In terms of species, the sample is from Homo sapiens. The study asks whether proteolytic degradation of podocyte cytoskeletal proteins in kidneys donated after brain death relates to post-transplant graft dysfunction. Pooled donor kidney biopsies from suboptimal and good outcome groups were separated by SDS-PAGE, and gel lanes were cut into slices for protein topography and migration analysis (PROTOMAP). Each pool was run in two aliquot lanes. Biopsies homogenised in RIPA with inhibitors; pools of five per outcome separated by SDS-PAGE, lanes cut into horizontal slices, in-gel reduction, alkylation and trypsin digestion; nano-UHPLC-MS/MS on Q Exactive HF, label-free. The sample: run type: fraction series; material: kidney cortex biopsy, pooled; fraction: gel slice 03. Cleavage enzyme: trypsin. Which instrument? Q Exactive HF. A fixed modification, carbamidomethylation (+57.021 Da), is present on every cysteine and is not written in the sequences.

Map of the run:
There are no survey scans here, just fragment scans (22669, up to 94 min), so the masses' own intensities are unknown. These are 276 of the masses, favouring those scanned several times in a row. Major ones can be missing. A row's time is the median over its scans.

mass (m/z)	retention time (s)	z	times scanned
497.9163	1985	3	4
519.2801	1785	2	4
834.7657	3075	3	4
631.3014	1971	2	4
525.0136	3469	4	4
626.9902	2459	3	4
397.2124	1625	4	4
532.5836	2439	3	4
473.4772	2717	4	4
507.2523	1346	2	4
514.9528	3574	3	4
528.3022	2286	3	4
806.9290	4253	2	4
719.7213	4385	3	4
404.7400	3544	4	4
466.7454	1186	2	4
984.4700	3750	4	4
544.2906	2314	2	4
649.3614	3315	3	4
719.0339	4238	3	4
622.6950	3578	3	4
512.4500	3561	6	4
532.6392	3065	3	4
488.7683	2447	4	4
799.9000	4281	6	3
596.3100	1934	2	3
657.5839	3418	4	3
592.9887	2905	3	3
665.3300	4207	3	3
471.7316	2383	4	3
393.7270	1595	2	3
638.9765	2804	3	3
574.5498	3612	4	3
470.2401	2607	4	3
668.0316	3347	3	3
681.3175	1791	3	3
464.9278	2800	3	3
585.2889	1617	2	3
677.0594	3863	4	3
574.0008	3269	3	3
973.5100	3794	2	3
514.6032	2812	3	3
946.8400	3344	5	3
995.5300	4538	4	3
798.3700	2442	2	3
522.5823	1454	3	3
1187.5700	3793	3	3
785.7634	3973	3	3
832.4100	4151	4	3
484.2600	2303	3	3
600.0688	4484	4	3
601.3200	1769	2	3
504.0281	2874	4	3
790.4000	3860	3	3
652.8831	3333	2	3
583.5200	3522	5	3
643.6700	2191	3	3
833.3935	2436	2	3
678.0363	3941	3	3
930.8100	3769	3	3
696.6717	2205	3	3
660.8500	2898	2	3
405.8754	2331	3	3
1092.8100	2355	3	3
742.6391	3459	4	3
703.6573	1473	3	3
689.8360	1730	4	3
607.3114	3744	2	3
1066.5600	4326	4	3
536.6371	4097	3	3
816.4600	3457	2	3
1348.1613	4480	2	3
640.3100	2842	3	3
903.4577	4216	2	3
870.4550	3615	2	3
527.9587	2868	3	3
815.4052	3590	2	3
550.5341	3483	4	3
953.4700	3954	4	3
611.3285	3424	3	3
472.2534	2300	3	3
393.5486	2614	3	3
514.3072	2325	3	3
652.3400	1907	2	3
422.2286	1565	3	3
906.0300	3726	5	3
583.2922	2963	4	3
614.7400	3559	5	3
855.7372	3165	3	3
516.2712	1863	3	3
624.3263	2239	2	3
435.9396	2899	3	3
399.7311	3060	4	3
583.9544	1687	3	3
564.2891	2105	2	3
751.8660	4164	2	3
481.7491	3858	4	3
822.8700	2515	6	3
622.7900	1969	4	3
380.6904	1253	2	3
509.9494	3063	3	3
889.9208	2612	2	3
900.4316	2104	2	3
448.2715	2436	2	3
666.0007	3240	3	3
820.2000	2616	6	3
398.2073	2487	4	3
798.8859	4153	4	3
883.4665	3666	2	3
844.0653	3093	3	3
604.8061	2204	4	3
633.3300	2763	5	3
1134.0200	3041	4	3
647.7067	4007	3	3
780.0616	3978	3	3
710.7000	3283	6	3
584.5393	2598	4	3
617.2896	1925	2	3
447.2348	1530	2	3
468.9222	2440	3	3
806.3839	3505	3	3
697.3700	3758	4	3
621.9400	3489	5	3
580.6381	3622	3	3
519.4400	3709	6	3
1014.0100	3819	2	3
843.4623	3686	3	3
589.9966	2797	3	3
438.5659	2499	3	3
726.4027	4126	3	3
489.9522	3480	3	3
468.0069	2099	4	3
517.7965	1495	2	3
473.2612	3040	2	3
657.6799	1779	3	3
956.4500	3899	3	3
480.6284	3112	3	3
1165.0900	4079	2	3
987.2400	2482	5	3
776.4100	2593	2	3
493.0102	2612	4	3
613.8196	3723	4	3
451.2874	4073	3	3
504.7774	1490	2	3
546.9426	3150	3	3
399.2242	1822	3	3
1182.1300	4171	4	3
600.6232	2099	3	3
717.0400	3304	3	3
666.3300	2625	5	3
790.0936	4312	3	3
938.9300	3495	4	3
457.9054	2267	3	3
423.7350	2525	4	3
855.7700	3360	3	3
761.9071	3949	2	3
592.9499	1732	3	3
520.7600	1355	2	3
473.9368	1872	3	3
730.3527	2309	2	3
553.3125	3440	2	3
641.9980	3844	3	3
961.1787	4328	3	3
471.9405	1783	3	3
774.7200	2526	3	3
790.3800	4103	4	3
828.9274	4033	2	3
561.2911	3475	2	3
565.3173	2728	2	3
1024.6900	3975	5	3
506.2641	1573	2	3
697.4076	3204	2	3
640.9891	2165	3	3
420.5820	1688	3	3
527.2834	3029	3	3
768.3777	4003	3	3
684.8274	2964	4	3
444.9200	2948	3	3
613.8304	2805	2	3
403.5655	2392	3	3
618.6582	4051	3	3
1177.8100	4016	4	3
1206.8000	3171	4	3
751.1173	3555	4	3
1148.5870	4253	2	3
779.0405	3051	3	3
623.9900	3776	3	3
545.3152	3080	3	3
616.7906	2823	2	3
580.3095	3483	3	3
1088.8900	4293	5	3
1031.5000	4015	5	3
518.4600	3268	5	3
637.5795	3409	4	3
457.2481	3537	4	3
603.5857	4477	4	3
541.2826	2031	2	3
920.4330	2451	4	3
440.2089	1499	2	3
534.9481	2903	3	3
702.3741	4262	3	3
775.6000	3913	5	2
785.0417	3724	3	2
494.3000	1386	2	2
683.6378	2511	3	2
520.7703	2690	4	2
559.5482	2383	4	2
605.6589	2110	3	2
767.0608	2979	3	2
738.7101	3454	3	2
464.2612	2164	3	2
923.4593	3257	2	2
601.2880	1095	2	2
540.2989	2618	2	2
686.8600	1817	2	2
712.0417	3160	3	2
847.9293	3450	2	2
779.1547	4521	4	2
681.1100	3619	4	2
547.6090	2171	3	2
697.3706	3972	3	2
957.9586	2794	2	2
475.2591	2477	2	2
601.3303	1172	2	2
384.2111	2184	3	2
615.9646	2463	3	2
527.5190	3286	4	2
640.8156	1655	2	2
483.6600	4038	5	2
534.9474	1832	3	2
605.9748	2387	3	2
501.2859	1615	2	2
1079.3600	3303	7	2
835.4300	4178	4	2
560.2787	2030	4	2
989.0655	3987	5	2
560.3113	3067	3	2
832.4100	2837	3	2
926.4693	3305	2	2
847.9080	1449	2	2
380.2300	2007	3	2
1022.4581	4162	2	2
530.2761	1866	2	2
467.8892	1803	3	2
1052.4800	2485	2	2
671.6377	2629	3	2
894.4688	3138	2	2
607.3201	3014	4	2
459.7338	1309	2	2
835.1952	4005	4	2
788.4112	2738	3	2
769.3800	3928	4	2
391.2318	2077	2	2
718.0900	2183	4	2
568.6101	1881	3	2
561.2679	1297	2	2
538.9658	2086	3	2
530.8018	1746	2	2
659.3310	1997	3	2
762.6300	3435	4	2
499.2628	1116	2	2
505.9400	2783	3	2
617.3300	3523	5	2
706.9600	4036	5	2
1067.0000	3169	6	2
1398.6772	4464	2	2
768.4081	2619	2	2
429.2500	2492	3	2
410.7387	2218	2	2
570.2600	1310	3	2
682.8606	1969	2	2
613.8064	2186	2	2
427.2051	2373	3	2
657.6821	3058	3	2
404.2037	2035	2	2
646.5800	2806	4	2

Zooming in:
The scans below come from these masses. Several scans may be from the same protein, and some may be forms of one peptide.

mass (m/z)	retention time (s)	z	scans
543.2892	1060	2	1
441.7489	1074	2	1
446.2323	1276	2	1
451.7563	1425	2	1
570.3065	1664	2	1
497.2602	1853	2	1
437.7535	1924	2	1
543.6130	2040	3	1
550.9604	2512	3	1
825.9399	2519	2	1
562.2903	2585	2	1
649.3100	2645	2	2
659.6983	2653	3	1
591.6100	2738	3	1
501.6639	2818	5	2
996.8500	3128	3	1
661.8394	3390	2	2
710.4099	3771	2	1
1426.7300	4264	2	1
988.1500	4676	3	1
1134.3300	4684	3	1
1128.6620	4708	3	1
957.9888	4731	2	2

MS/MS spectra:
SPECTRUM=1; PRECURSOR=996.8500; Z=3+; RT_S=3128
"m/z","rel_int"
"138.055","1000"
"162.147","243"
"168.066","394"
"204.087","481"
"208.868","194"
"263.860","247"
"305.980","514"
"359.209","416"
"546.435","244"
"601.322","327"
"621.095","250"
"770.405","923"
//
Plausible peptides:
1. DRDGQPQVVPVAADQREVTIPDLEPSR via the M+1 peak, tentative
From: Tenascin-X (TNXB, P22105), if the peptide is right
Assigned peaks: 359.209 y3, 601.322 y5, 770.405 y13++

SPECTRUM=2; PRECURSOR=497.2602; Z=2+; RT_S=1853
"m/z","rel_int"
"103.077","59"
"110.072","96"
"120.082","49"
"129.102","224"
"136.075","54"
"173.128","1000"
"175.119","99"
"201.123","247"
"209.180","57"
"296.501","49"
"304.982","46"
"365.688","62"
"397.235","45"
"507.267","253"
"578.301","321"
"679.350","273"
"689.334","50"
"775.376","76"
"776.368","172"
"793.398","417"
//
Plausible peptides:
1. SLNTAGQFR, confident
From: Laminin subunit alpha-1 (LAMA1, P25391)
Assigned peaks: 120.082 F immonium, 173.128 a2, 175.119 y1, 201.123 b2, 507.267 y4, 578.301 y5, 679.350 y6, 775.376 y7-H2O, 776.368 y7-NH3, 793.398 y7

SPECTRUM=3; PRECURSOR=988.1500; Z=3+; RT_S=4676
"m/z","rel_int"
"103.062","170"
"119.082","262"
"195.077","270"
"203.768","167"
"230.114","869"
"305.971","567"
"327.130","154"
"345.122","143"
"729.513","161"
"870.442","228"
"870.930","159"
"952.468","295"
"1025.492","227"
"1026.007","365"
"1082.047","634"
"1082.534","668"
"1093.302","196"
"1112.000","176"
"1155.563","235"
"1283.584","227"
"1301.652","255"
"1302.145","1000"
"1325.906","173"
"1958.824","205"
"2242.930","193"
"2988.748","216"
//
Plausible peptides:
1. TQEPDN[Deamidated]LLFYLGSSTASDFLAVEMRR via the M+1 peak, tentative
2. TQEPDNLLFYLGSSTASDFLAVEMRR via the M+2 peak, doubtful
Deamidation and a 13C precursor both add about 1 Da.
From: Laminin subunit alpha-1 (LAMA1, P25391), if the peptide is right
Assigned peaks for the first candidate: 230.114 b2, 870.442 y16++, 1082.047 y19++, 1302.145 y23++

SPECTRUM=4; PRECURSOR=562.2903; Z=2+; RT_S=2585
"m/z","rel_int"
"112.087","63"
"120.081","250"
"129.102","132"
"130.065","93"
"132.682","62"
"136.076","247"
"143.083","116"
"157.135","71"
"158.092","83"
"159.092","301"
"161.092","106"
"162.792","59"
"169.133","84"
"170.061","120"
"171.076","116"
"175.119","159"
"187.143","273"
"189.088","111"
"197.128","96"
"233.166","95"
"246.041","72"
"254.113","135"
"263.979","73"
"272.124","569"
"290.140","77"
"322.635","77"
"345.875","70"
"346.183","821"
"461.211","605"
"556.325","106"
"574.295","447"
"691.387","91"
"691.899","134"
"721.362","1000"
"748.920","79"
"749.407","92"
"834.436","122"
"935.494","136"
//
Plausible peptides:
1. TSTIFLN[Deamidated]GNR, confident
From: Tenascin-X (TNXB, P22105)
Assigned peaks: 112.087 R-NH3 immonium, 120.081 F immonium, 158.092 y1-NH3, 161.092 a2, 171.076 b2-H2O, 175.119 y1, 189.088 b2, 272.124 b3-H2O, 346.183 y3, 461.211 y4, 574.295 y5, 721.362 y6, 834.436 y7, 935.494 y8

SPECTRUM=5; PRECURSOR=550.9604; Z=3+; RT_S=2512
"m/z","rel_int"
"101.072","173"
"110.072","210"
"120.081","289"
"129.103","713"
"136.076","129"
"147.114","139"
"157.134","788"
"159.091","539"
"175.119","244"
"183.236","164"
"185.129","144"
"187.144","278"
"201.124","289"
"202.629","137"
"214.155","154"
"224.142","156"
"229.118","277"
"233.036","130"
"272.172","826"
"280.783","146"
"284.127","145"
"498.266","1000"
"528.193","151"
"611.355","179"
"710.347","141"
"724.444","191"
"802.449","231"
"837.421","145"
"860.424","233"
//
Plausible peptides:
1. LAPDAEDSKLLPEPR, fairly confident
From: Laminin subunit alpha-1 (LAMA1, P25391)
Assigned peaks: 157.134 a2, 175.119 y1, 185.129 b2, 272.172 y2, 284.127 APD internal, 498.266 y4, 528.193 PDAED internal, 611.355 y5, 724.444 y6

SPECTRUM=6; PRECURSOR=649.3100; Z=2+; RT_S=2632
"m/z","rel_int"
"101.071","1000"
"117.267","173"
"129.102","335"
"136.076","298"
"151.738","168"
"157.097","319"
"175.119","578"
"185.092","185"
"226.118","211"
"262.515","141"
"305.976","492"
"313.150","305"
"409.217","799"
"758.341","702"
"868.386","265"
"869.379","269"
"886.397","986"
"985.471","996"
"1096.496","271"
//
Plausible peptides:
1. SPQVQSFDFSR, confident
From: Laminin subunit alpha-1 (LAMA1, P25391)
Assigned peaks: 101.071 Q immonium, 157.097 a2, 175.119 y1, 185.092 b2, 226.118 PQ internal, 313.150 b3, 409.217 y3, 758.341 y6, 868.386 y7-H2O, 869.379 y7-NH3, 886.397 y7, 985.471 y8, 1096.496 y9-NH3

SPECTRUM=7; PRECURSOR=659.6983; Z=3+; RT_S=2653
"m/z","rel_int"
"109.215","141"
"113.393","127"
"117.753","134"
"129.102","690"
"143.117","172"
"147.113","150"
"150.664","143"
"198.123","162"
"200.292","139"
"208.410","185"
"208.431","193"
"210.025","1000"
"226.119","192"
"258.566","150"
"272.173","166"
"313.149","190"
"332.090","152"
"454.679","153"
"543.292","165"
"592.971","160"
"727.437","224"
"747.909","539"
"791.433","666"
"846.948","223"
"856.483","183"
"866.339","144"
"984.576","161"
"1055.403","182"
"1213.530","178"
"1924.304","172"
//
Plausible peptides:
1. AVPQSPENVAKETQILPR, fairly confident
From: Intermembrane lipid transfer protein VPS13C (VPS13C, Q709C8)
Assigned peaks: 143.117 a2, 272.173 y2, 313.149 PQS internal, 727.437 y6, 747.909 y13++, 791.433 y14++, 846.948 y15-NH3++, 856.483 y7, 984.576 y8

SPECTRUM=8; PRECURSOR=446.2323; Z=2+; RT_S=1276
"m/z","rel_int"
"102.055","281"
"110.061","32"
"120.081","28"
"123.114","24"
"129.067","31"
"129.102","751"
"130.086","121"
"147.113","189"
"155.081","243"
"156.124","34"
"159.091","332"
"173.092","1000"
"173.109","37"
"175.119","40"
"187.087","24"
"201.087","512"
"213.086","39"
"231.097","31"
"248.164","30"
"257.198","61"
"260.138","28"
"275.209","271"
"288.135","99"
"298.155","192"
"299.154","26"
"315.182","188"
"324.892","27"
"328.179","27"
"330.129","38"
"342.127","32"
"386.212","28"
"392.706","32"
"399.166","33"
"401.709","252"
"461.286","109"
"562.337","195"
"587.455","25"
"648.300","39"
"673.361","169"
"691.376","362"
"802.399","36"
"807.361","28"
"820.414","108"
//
Plausible peptides:
1. AEETWKK, confident
From: Intermembrane lipid transfer protein VPS13C (VPS13C, Q709C8)
Assigned peaks: 102.055 E immonium, 129.102 y1-H2O, 130.086 y1-NH3, 147.113 y1, 159.091 W immonium, 173.092 a2, 201.087 b2, 213.086 ET-H2O internal, 231.097 ET internal, 257.198 y2-H2O, 260.138 TW-CO internal, 275.209 y2, 288.135 TW internal, 315.182 WK internal, 330.129 b3, 401.709 y6-H2O++, 461.286 y3, 562.337 y4, 673.361 y5-H2O, 691.376 y5, 802.399 y6-H2O, 820.414 y6

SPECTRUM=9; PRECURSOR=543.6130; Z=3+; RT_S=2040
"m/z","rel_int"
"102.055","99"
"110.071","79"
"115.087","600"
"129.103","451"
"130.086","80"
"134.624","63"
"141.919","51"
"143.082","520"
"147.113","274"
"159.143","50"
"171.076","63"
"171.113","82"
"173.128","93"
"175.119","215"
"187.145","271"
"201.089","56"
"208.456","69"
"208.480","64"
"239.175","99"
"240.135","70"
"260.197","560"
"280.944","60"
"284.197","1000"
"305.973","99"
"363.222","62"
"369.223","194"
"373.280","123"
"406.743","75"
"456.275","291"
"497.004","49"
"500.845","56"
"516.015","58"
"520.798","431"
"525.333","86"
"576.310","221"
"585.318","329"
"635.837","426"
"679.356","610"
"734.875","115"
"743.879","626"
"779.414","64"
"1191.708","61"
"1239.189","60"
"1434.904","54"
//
Plausible peptides:
1. AAESTEEVSSLRPPR, confident
From: Intermembrane lipid transfer protein VPS13C (VPS13C, Q709C8)
Assigned peaks: 102.055 E immonium, 115.087 a2, 143.082 b2, 175.119 y1, 201.089 AE internal, 363.222 y6++, 369.223 y3, 406.743 y7++, 456.275 y8++, 520.798 y9++, 525.333 y4, 576.310 y10-H2O++, 585.318 y10++, 635.837 y11++, 679.356 y12++, 734.875 y13-H2O++, 743.879 y13++

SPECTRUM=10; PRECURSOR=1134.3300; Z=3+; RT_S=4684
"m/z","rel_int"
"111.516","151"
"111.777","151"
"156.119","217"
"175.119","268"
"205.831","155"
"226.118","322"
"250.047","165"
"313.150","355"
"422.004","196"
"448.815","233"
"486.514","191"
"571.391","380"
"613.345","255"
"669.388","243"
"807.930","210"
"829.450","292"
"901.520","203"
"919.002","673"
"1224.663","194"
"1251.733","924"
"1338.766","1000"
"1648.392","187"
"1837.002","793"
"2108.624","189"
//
Plausible peptides:
1. LLM[Oxidation]DINLKAPVIIIPQSSVSPNAVIADLGLIR via the M+1 peak, tentative
From: Intermembrane lipid transfer protein VPS13C (VPS13C, Q709C8), if the peptide is right
Assigned peaks: 175.119 y1, 226.118 PQ internal, 313.150 PQS internal, 571.391 y5, 669.388 b12++, 829.450 b7, 919.002 y18++, 1251.733 y12, 1338.766 y13, 1837.002 y18

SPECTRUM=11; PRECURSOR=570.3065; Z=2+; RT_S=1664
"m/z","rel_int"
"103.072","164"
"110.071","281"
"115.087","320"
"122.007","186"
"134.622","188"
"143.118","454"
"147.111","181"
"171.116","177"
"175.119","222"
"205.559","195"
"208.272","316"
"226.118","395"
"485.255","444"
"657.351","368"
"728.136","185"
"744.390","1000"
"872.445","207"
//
Plausible peptides:
1. AVPQSPENVAK, confident
From: Intermembrane lipid transfer protein VPS13C (VPS13C, Q709C8)
Assigned peaks: 143.118 a2, 147.111 y1, 171.116 b2, 226.118 PQ internal, 485.255 y9++, 657.351 y6, 744.390 y7, 872.445 y8

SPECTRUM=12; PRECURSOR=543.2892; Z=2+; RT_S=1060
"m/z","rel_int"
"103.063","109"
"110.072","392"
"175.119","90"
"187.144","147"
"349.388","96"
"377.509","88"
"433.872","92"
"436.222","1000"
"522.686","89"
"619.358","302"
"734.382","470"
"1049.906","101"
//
Plausible peptides:
1. TIHDSTKQR, confident
From: Intermembrane lipid transfer protein VPS13C (VPS13C, Q709C8)
Assigned peaks: 110.072 H immonium, 175.119 y1, 187.144 a2, 436.222 y7++, 619.358 y5, 734.382 y6

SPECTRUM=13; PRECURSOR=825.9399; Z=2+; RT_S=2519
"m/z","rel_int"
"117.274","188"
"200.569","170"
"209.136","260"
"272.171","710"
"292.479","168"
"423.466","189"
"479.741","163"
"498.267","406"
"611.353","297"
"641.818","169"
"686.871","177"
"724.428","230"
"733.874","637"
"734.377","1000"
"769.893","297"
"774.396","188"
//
Same neutral mass as scan 5, in a different charge state and at about the same time. The peaks in common include scan 5's y2, y4, y5 and y6.
Plausible peptides:
1. LAPDAEDSKLLPEPR, fairly confident
From: Laminin subunit alpha-1 (LAMA1, P25391)
Assigned peaks: 272.171 y2, 498.267 y4, 611.353 y5, 724.428 y6, 733.874 y13++, 734.377 y13++ isotope

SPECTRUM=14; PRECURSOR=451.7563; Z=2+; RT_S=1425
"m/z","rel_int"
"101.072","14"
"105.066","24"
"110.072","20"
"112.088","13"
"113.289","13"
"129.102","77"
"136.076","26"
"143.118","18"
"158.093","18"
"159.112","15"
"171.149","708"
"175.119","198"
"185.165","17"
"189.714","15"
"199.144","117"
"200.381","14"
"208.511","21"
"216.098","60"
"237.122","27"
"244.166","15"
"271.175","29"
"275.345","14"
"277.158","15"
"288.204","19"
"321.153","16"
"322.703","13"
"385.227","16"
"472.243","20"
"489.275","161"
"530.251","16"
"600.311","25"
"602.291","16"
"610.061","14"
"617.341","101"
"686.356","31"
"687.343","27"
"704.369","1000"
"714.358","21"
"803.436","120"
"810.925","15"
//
Plausible peptides:
1. VVSQSNLR, confident
From: Laminin subunit alpha-1 (LAMA1, P25391)
Assigned peaks: 101.072 Q immonium, 112.088 R-NH3 immonium, 158.093 y1-NH3, 171.149 a2, 175.119 y1, 199.144 b2, 216.098 SQ internal, 271.175 y2-NH3, 288.204 y2, 489.275 y4, 600.311 y5-NH3, 617.341 y5, 686.356 y6-H2O, 687.343 y6-NH3, 704.369 y6, 803.436 y7

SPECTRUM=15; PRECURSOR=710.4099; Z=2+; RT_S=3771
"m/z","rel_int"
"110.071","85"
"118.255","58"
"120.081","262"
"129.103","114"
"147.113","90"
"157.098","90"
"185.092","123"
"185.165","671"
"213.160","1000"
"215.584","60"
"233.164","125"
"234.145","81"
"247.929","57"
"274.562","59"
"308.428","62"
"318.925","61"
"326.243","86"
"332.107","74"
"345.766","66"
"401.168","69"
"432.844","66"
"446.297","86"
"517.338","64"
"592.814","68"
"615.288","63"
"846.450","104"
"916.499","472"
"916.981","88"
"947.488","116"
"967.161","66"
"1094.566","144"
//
Plausible peptides:
1. VLLFTDDVALVSK, confident
From: Intermembrane lipid transfer protein VPS13C (VPS13C, Q709C8)
Assigned peaks: 120.081 F immonium, 129.103 y1-H2O, 147.113 y1, 185.165 a2, 213.160 b2, 234.145 y2, 326.243 b3, 332.107 TDD internal, 401.168 DDVA internal, 446.297 y4, 517.338 y5, 846.450 y8, 947.488 y9, 1094.566 y10

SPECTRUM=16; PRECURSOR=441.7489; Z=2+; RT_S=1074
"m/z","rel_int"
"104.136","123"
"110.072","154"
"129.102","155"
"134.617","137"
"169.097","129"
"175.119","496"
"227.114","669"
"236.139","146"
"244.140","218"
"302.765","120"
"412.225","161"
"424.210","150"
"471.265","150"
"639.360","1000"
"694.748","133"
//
Plausible peptides:
1. SRPAPAQR, fairly confident
From: Kelch domain-containing protein 7A (KLHDC7A, Q5VTJ3)
Assigned peaks: 169.097 PA internal, 175.119 y1, 227.114 b2-NH3, 236.139 y4++, 244.140 b2, 412.225 b4, 471.265 y4, 639.360 y6

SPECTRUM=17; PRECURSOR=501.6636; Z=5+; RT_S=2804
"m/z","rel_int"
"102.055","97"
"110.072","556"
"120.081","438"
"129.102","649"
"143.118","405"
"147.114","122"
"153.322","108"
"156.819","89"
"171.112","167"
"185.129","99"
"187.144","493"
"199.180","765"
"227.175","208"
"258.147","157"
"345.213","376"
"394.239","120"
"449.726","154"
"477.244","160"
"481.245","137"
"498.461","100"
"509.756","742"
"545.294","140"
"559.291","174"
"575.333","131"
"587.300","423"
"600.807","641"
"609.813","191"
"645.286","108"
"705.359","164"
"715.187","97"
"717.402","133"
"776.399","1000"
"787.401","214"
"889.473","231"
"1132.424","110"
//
Plausible peptides:
1. AVRVPGHEDGVTISGLEPDHKYK, fairly confident
From: Tenascin-X (TNXB, P22105)
Assigned peaks: 102.055 E immonium, 110.072 H immonium, 129.102 y1-H2O, 143.118 a2, 147.114 y1, 171.112 b2, 258.147 GVT internal, 449.726 y7-H2O++, 481.245 b9++, 509.756 b10++, 559.291 b11++, 575.333 y4, 587.300 y10++, 600.807 b12-H2O++, 609.813 b12++, 717.402 b7, 787.401 y6

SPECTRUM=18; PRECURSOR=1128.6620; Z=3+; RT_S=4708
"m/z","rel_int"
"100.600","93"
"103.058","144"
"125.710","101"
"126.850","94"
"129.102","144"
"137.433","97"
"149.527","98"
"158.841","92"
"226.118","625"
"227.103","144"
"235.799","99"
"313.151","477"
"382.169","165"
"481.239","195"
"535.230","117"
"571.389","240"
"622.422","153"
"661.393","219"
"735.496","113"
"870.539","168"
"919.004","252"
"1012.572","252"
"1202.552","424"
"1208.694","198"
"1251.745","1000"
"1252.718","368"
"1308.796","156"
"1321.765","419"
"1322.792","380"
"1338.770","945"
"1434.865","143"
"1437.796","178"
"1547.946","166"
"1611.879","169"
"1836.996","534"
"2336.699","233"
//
Plausible peptides:
1. LLMDINLKAPVIIIPQSSVSPNAVIADLGLIR, fairly confident
From: Intermembrane lipid transfer protein VPS13C (VPS13C, Q709C8)
Assigned peaks: 226.118 PQ internal, 571.389 y5, 661.393 b12++, 870.539 y8, 919.004 y18++, 1012.572 b9, 1208.694 b11, 1251.745 y12, 1321.765 b12, 1338.770 y13, 1434.865 b13, 1547.946 b14, 1611.879 y16, 1836.996 y18

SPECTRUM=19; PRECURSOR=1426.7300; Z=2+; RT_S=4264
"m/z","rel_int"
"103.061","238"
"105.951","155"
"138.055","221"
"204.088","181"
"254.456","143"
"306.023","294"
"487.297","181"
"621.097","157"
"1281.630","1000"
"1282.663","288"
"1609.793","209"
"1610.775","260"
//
Plausible peptides:
1. GNGLTLSTQAEGLSLQPYEEYLNVVR via the M+1 peak, tentative
2. GN[Deamidated]GLTLSTQAEGLSLQPYEEYLNVVR, doubtful
Deamidation and a 13C precursor both add about 1 Da.
From: Laminin subunit alpha-1 (LAMA1, P25391), if the peptide is right
Assigned peaks for the first candidate: 487.297 y4, 1281.630 y10, 1609.793 y13

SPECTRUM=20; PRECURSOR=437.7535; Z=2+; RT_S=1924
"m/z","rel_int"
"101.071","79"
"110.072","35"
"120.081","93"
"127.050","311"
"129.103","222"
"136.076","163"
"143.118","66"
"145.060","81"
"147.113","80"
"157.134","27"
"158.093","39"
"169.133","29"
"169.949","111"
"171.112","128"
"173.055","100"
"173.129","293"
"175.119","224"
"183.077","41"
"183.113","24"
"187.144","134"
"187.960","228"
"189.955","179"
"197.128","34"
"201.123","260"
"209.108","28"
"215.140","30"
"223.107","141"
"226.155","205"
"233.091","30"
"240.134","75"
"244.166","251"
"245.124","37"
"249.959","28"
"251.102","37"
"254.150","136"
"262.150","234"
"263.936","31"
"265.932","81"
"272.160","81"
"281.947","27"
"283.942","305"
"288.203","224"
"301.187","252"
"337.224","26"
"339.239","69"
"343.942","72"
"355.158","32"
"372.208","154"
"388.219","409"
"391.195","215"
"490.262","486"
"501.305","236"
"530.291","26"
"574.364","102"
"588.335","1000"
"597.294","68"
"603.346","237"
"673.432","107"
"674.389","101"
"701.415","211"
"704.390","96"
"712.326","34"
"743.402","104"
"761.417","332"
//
Plausible peptides:
1. LGTLVESR, confident
From: Laminin subunit alpha-1 (LAMA1, P25391)
Assigned peaks: 143.118 a2, 158.093 y1-NH3, 171.112 b2, 175.119 y1, 244.166 a3, 245.124 y2-NH3, 254.150 b3-H2O, 262.150 y2, 272.160 b3, 372.208 y7-H2O++, 391.195 y3, 490.262 y4, 603.346 y5, 704.390 y6, 743.402 y7-H2O, 761.417 y7
Likely interfering peptide: GDISISGPK (2+, m/z 437.24): 147.113 y1, 173.055 b2, 301.187 y3, 388.219 y4, 501.305 y5, 588.335 y6, 701.415 y7

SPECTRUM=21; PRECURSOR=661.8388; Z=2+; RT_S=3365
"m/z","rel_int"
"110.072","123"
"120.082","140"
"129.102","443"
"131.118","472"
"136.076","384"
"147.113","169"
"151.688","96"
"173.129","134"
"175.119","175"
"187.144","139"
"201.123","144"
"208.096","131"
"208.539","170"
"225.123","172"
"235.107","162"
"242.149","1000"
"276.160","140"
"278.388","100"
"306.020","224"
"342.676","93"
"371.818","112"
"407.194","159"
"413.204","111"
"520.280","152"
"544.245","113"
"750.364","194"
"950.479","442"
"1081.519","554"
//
Plausible peptides:
1. LQMSITEIMEK, confident
From: Laminin subunit alpha-1 (LAMA1, P25391)
Assigned peaks: 129.102 y1-H2O, 147.113 y1, 173.129 SI-CO internal, 201.123 SI internal, 225.123 b2-NH3, 242.149 b2, 276.160 y2, 407.194 y3, 520.280 y4, 750.364 y6, 950.479 y8, 1081.519 y9

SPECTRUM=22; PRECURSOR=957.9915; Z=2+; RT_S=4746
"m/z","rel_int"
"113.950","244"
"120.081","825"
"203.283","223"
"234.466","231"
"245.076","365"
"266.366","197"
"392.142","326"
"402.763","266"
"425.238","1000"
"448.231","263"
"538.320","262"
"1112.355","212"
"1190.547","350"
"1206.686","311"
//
Plausible peptides:
1. EDFMSVLSDIEYILIK, tentative
From: Laminin subunit alpha-1 (LAMA1, P25391), if the peptide is right
Assigned peaks: 120.081 F immonium, 245.076 b2, 392.142 b3, 1206.686 y10

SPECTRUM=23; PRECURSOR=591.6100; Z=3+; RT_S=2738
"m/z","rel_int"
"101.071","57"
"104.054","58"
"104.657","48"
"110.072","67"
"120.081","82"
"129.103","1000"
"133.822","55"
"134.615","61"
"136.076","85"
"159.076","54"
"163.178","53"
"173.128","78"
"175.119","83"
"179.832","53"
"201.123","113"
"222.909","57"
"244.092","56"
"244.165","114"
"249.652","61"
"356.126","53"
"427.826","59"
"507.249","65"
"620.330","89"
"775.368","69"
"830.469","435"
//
Plausible peptides: not identified

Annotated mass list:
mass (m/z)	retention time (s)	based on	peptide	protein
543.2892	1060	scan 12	TIHDSTKQR	VPS13C
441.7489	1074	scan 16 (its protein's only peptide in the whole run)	SRPAPAQR	KLHDC7A (rests on one peptide)
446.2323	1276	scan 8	AEETWKK	VPS13C
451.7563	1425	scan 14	VVSQSNLR	LAMA1
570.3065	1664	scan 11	AVPQSPENVAK	VPS13C
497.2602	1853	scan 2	SLNTAGQFR	LAMA1
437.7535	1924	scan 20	LGTLVESR	LAMA1
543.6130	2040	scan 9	AAESTEEVSSLRPPR	VPS13C
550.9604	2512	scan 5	LAPDAEDSKLLPEPR	LAMA1
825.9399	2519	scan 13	LAPDAEDSKLLPEPR	LAMA1
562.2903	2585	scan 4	TSTIFLN[Deamidated]GNR	TNXB
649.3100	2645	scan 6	SPQVQSFDFSR	LAMA1
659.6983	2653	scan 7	AVPQSPENVAKETQILPR	VPS13C
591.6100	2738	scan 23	unknown	-
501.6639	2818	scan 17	AVRVPGHEDGVTISGLEPDHKYK	TNXB
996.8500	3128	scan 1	DRDGQPQVVPVAADQREVTIPDLEPSR via the M+1 peak (uncertain)	TNXB, if the peptide is right
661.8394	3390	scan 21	LQMSITEIMEK	LAMA1
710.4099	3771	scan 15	VLLFTDDVALVSK	VPS13C
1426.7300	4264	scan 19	GNGLTLSTQAEGLSLQPYEEYLNVVR via the M+1 peak (only a guess)	LAMA1, if the peptide is right
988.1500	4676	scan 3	TQEPDN[Deamidated]LLFYLGSSTASDFLAVEMRR via the M+1 peak (only a guess)	LAMA1, if the peptide is right
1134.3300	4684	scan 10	LLM[Oxidation]DINLKAPVIIIPQSSVSPNAVIADLGLIR via the M+1 peak (uncertain)	VPS13C, if the peptide is right
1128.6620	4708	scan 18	LLMDINLKAPVIIIPQSSVSPNAVIADLGLIR	VPS13C
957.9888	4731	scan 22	EDFMSVLSDIEYILIK (uncertain)	LAMA1, if the peptide is right

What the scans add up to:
- Scans 2, 5, 6, 13, 14, 20 and 21: 6 peptides of Laminin subunit alpha-1 (LAMA1, P25391). These scans cover residues 348-356, 1181-1188, 1664-1674, 2609-2616, 2681-2695 and 3048-3058 of its 3075 residues. Scans 3, 19 and 22 may belong here too.
- Scans 4 and 17: 2 peptides of Tenascin-X (TNXB, P22105). These scans cover residues 2237-2259 and 4043-4052 of its 4244 residues. Scan 1 may belong here too.
- Scans 7, 8, 9, 11, 12, 15 and 18: 7 peptides of Intermembrane lipid transfer protein VPS13C (VPS13C, Q709C8). These scans cover residues 763-769, 1522-1530, 1754-1785, 2067-2084, 3061-3073 and 3584-3598 of its 3753 residues. Scan 10 may belong here too.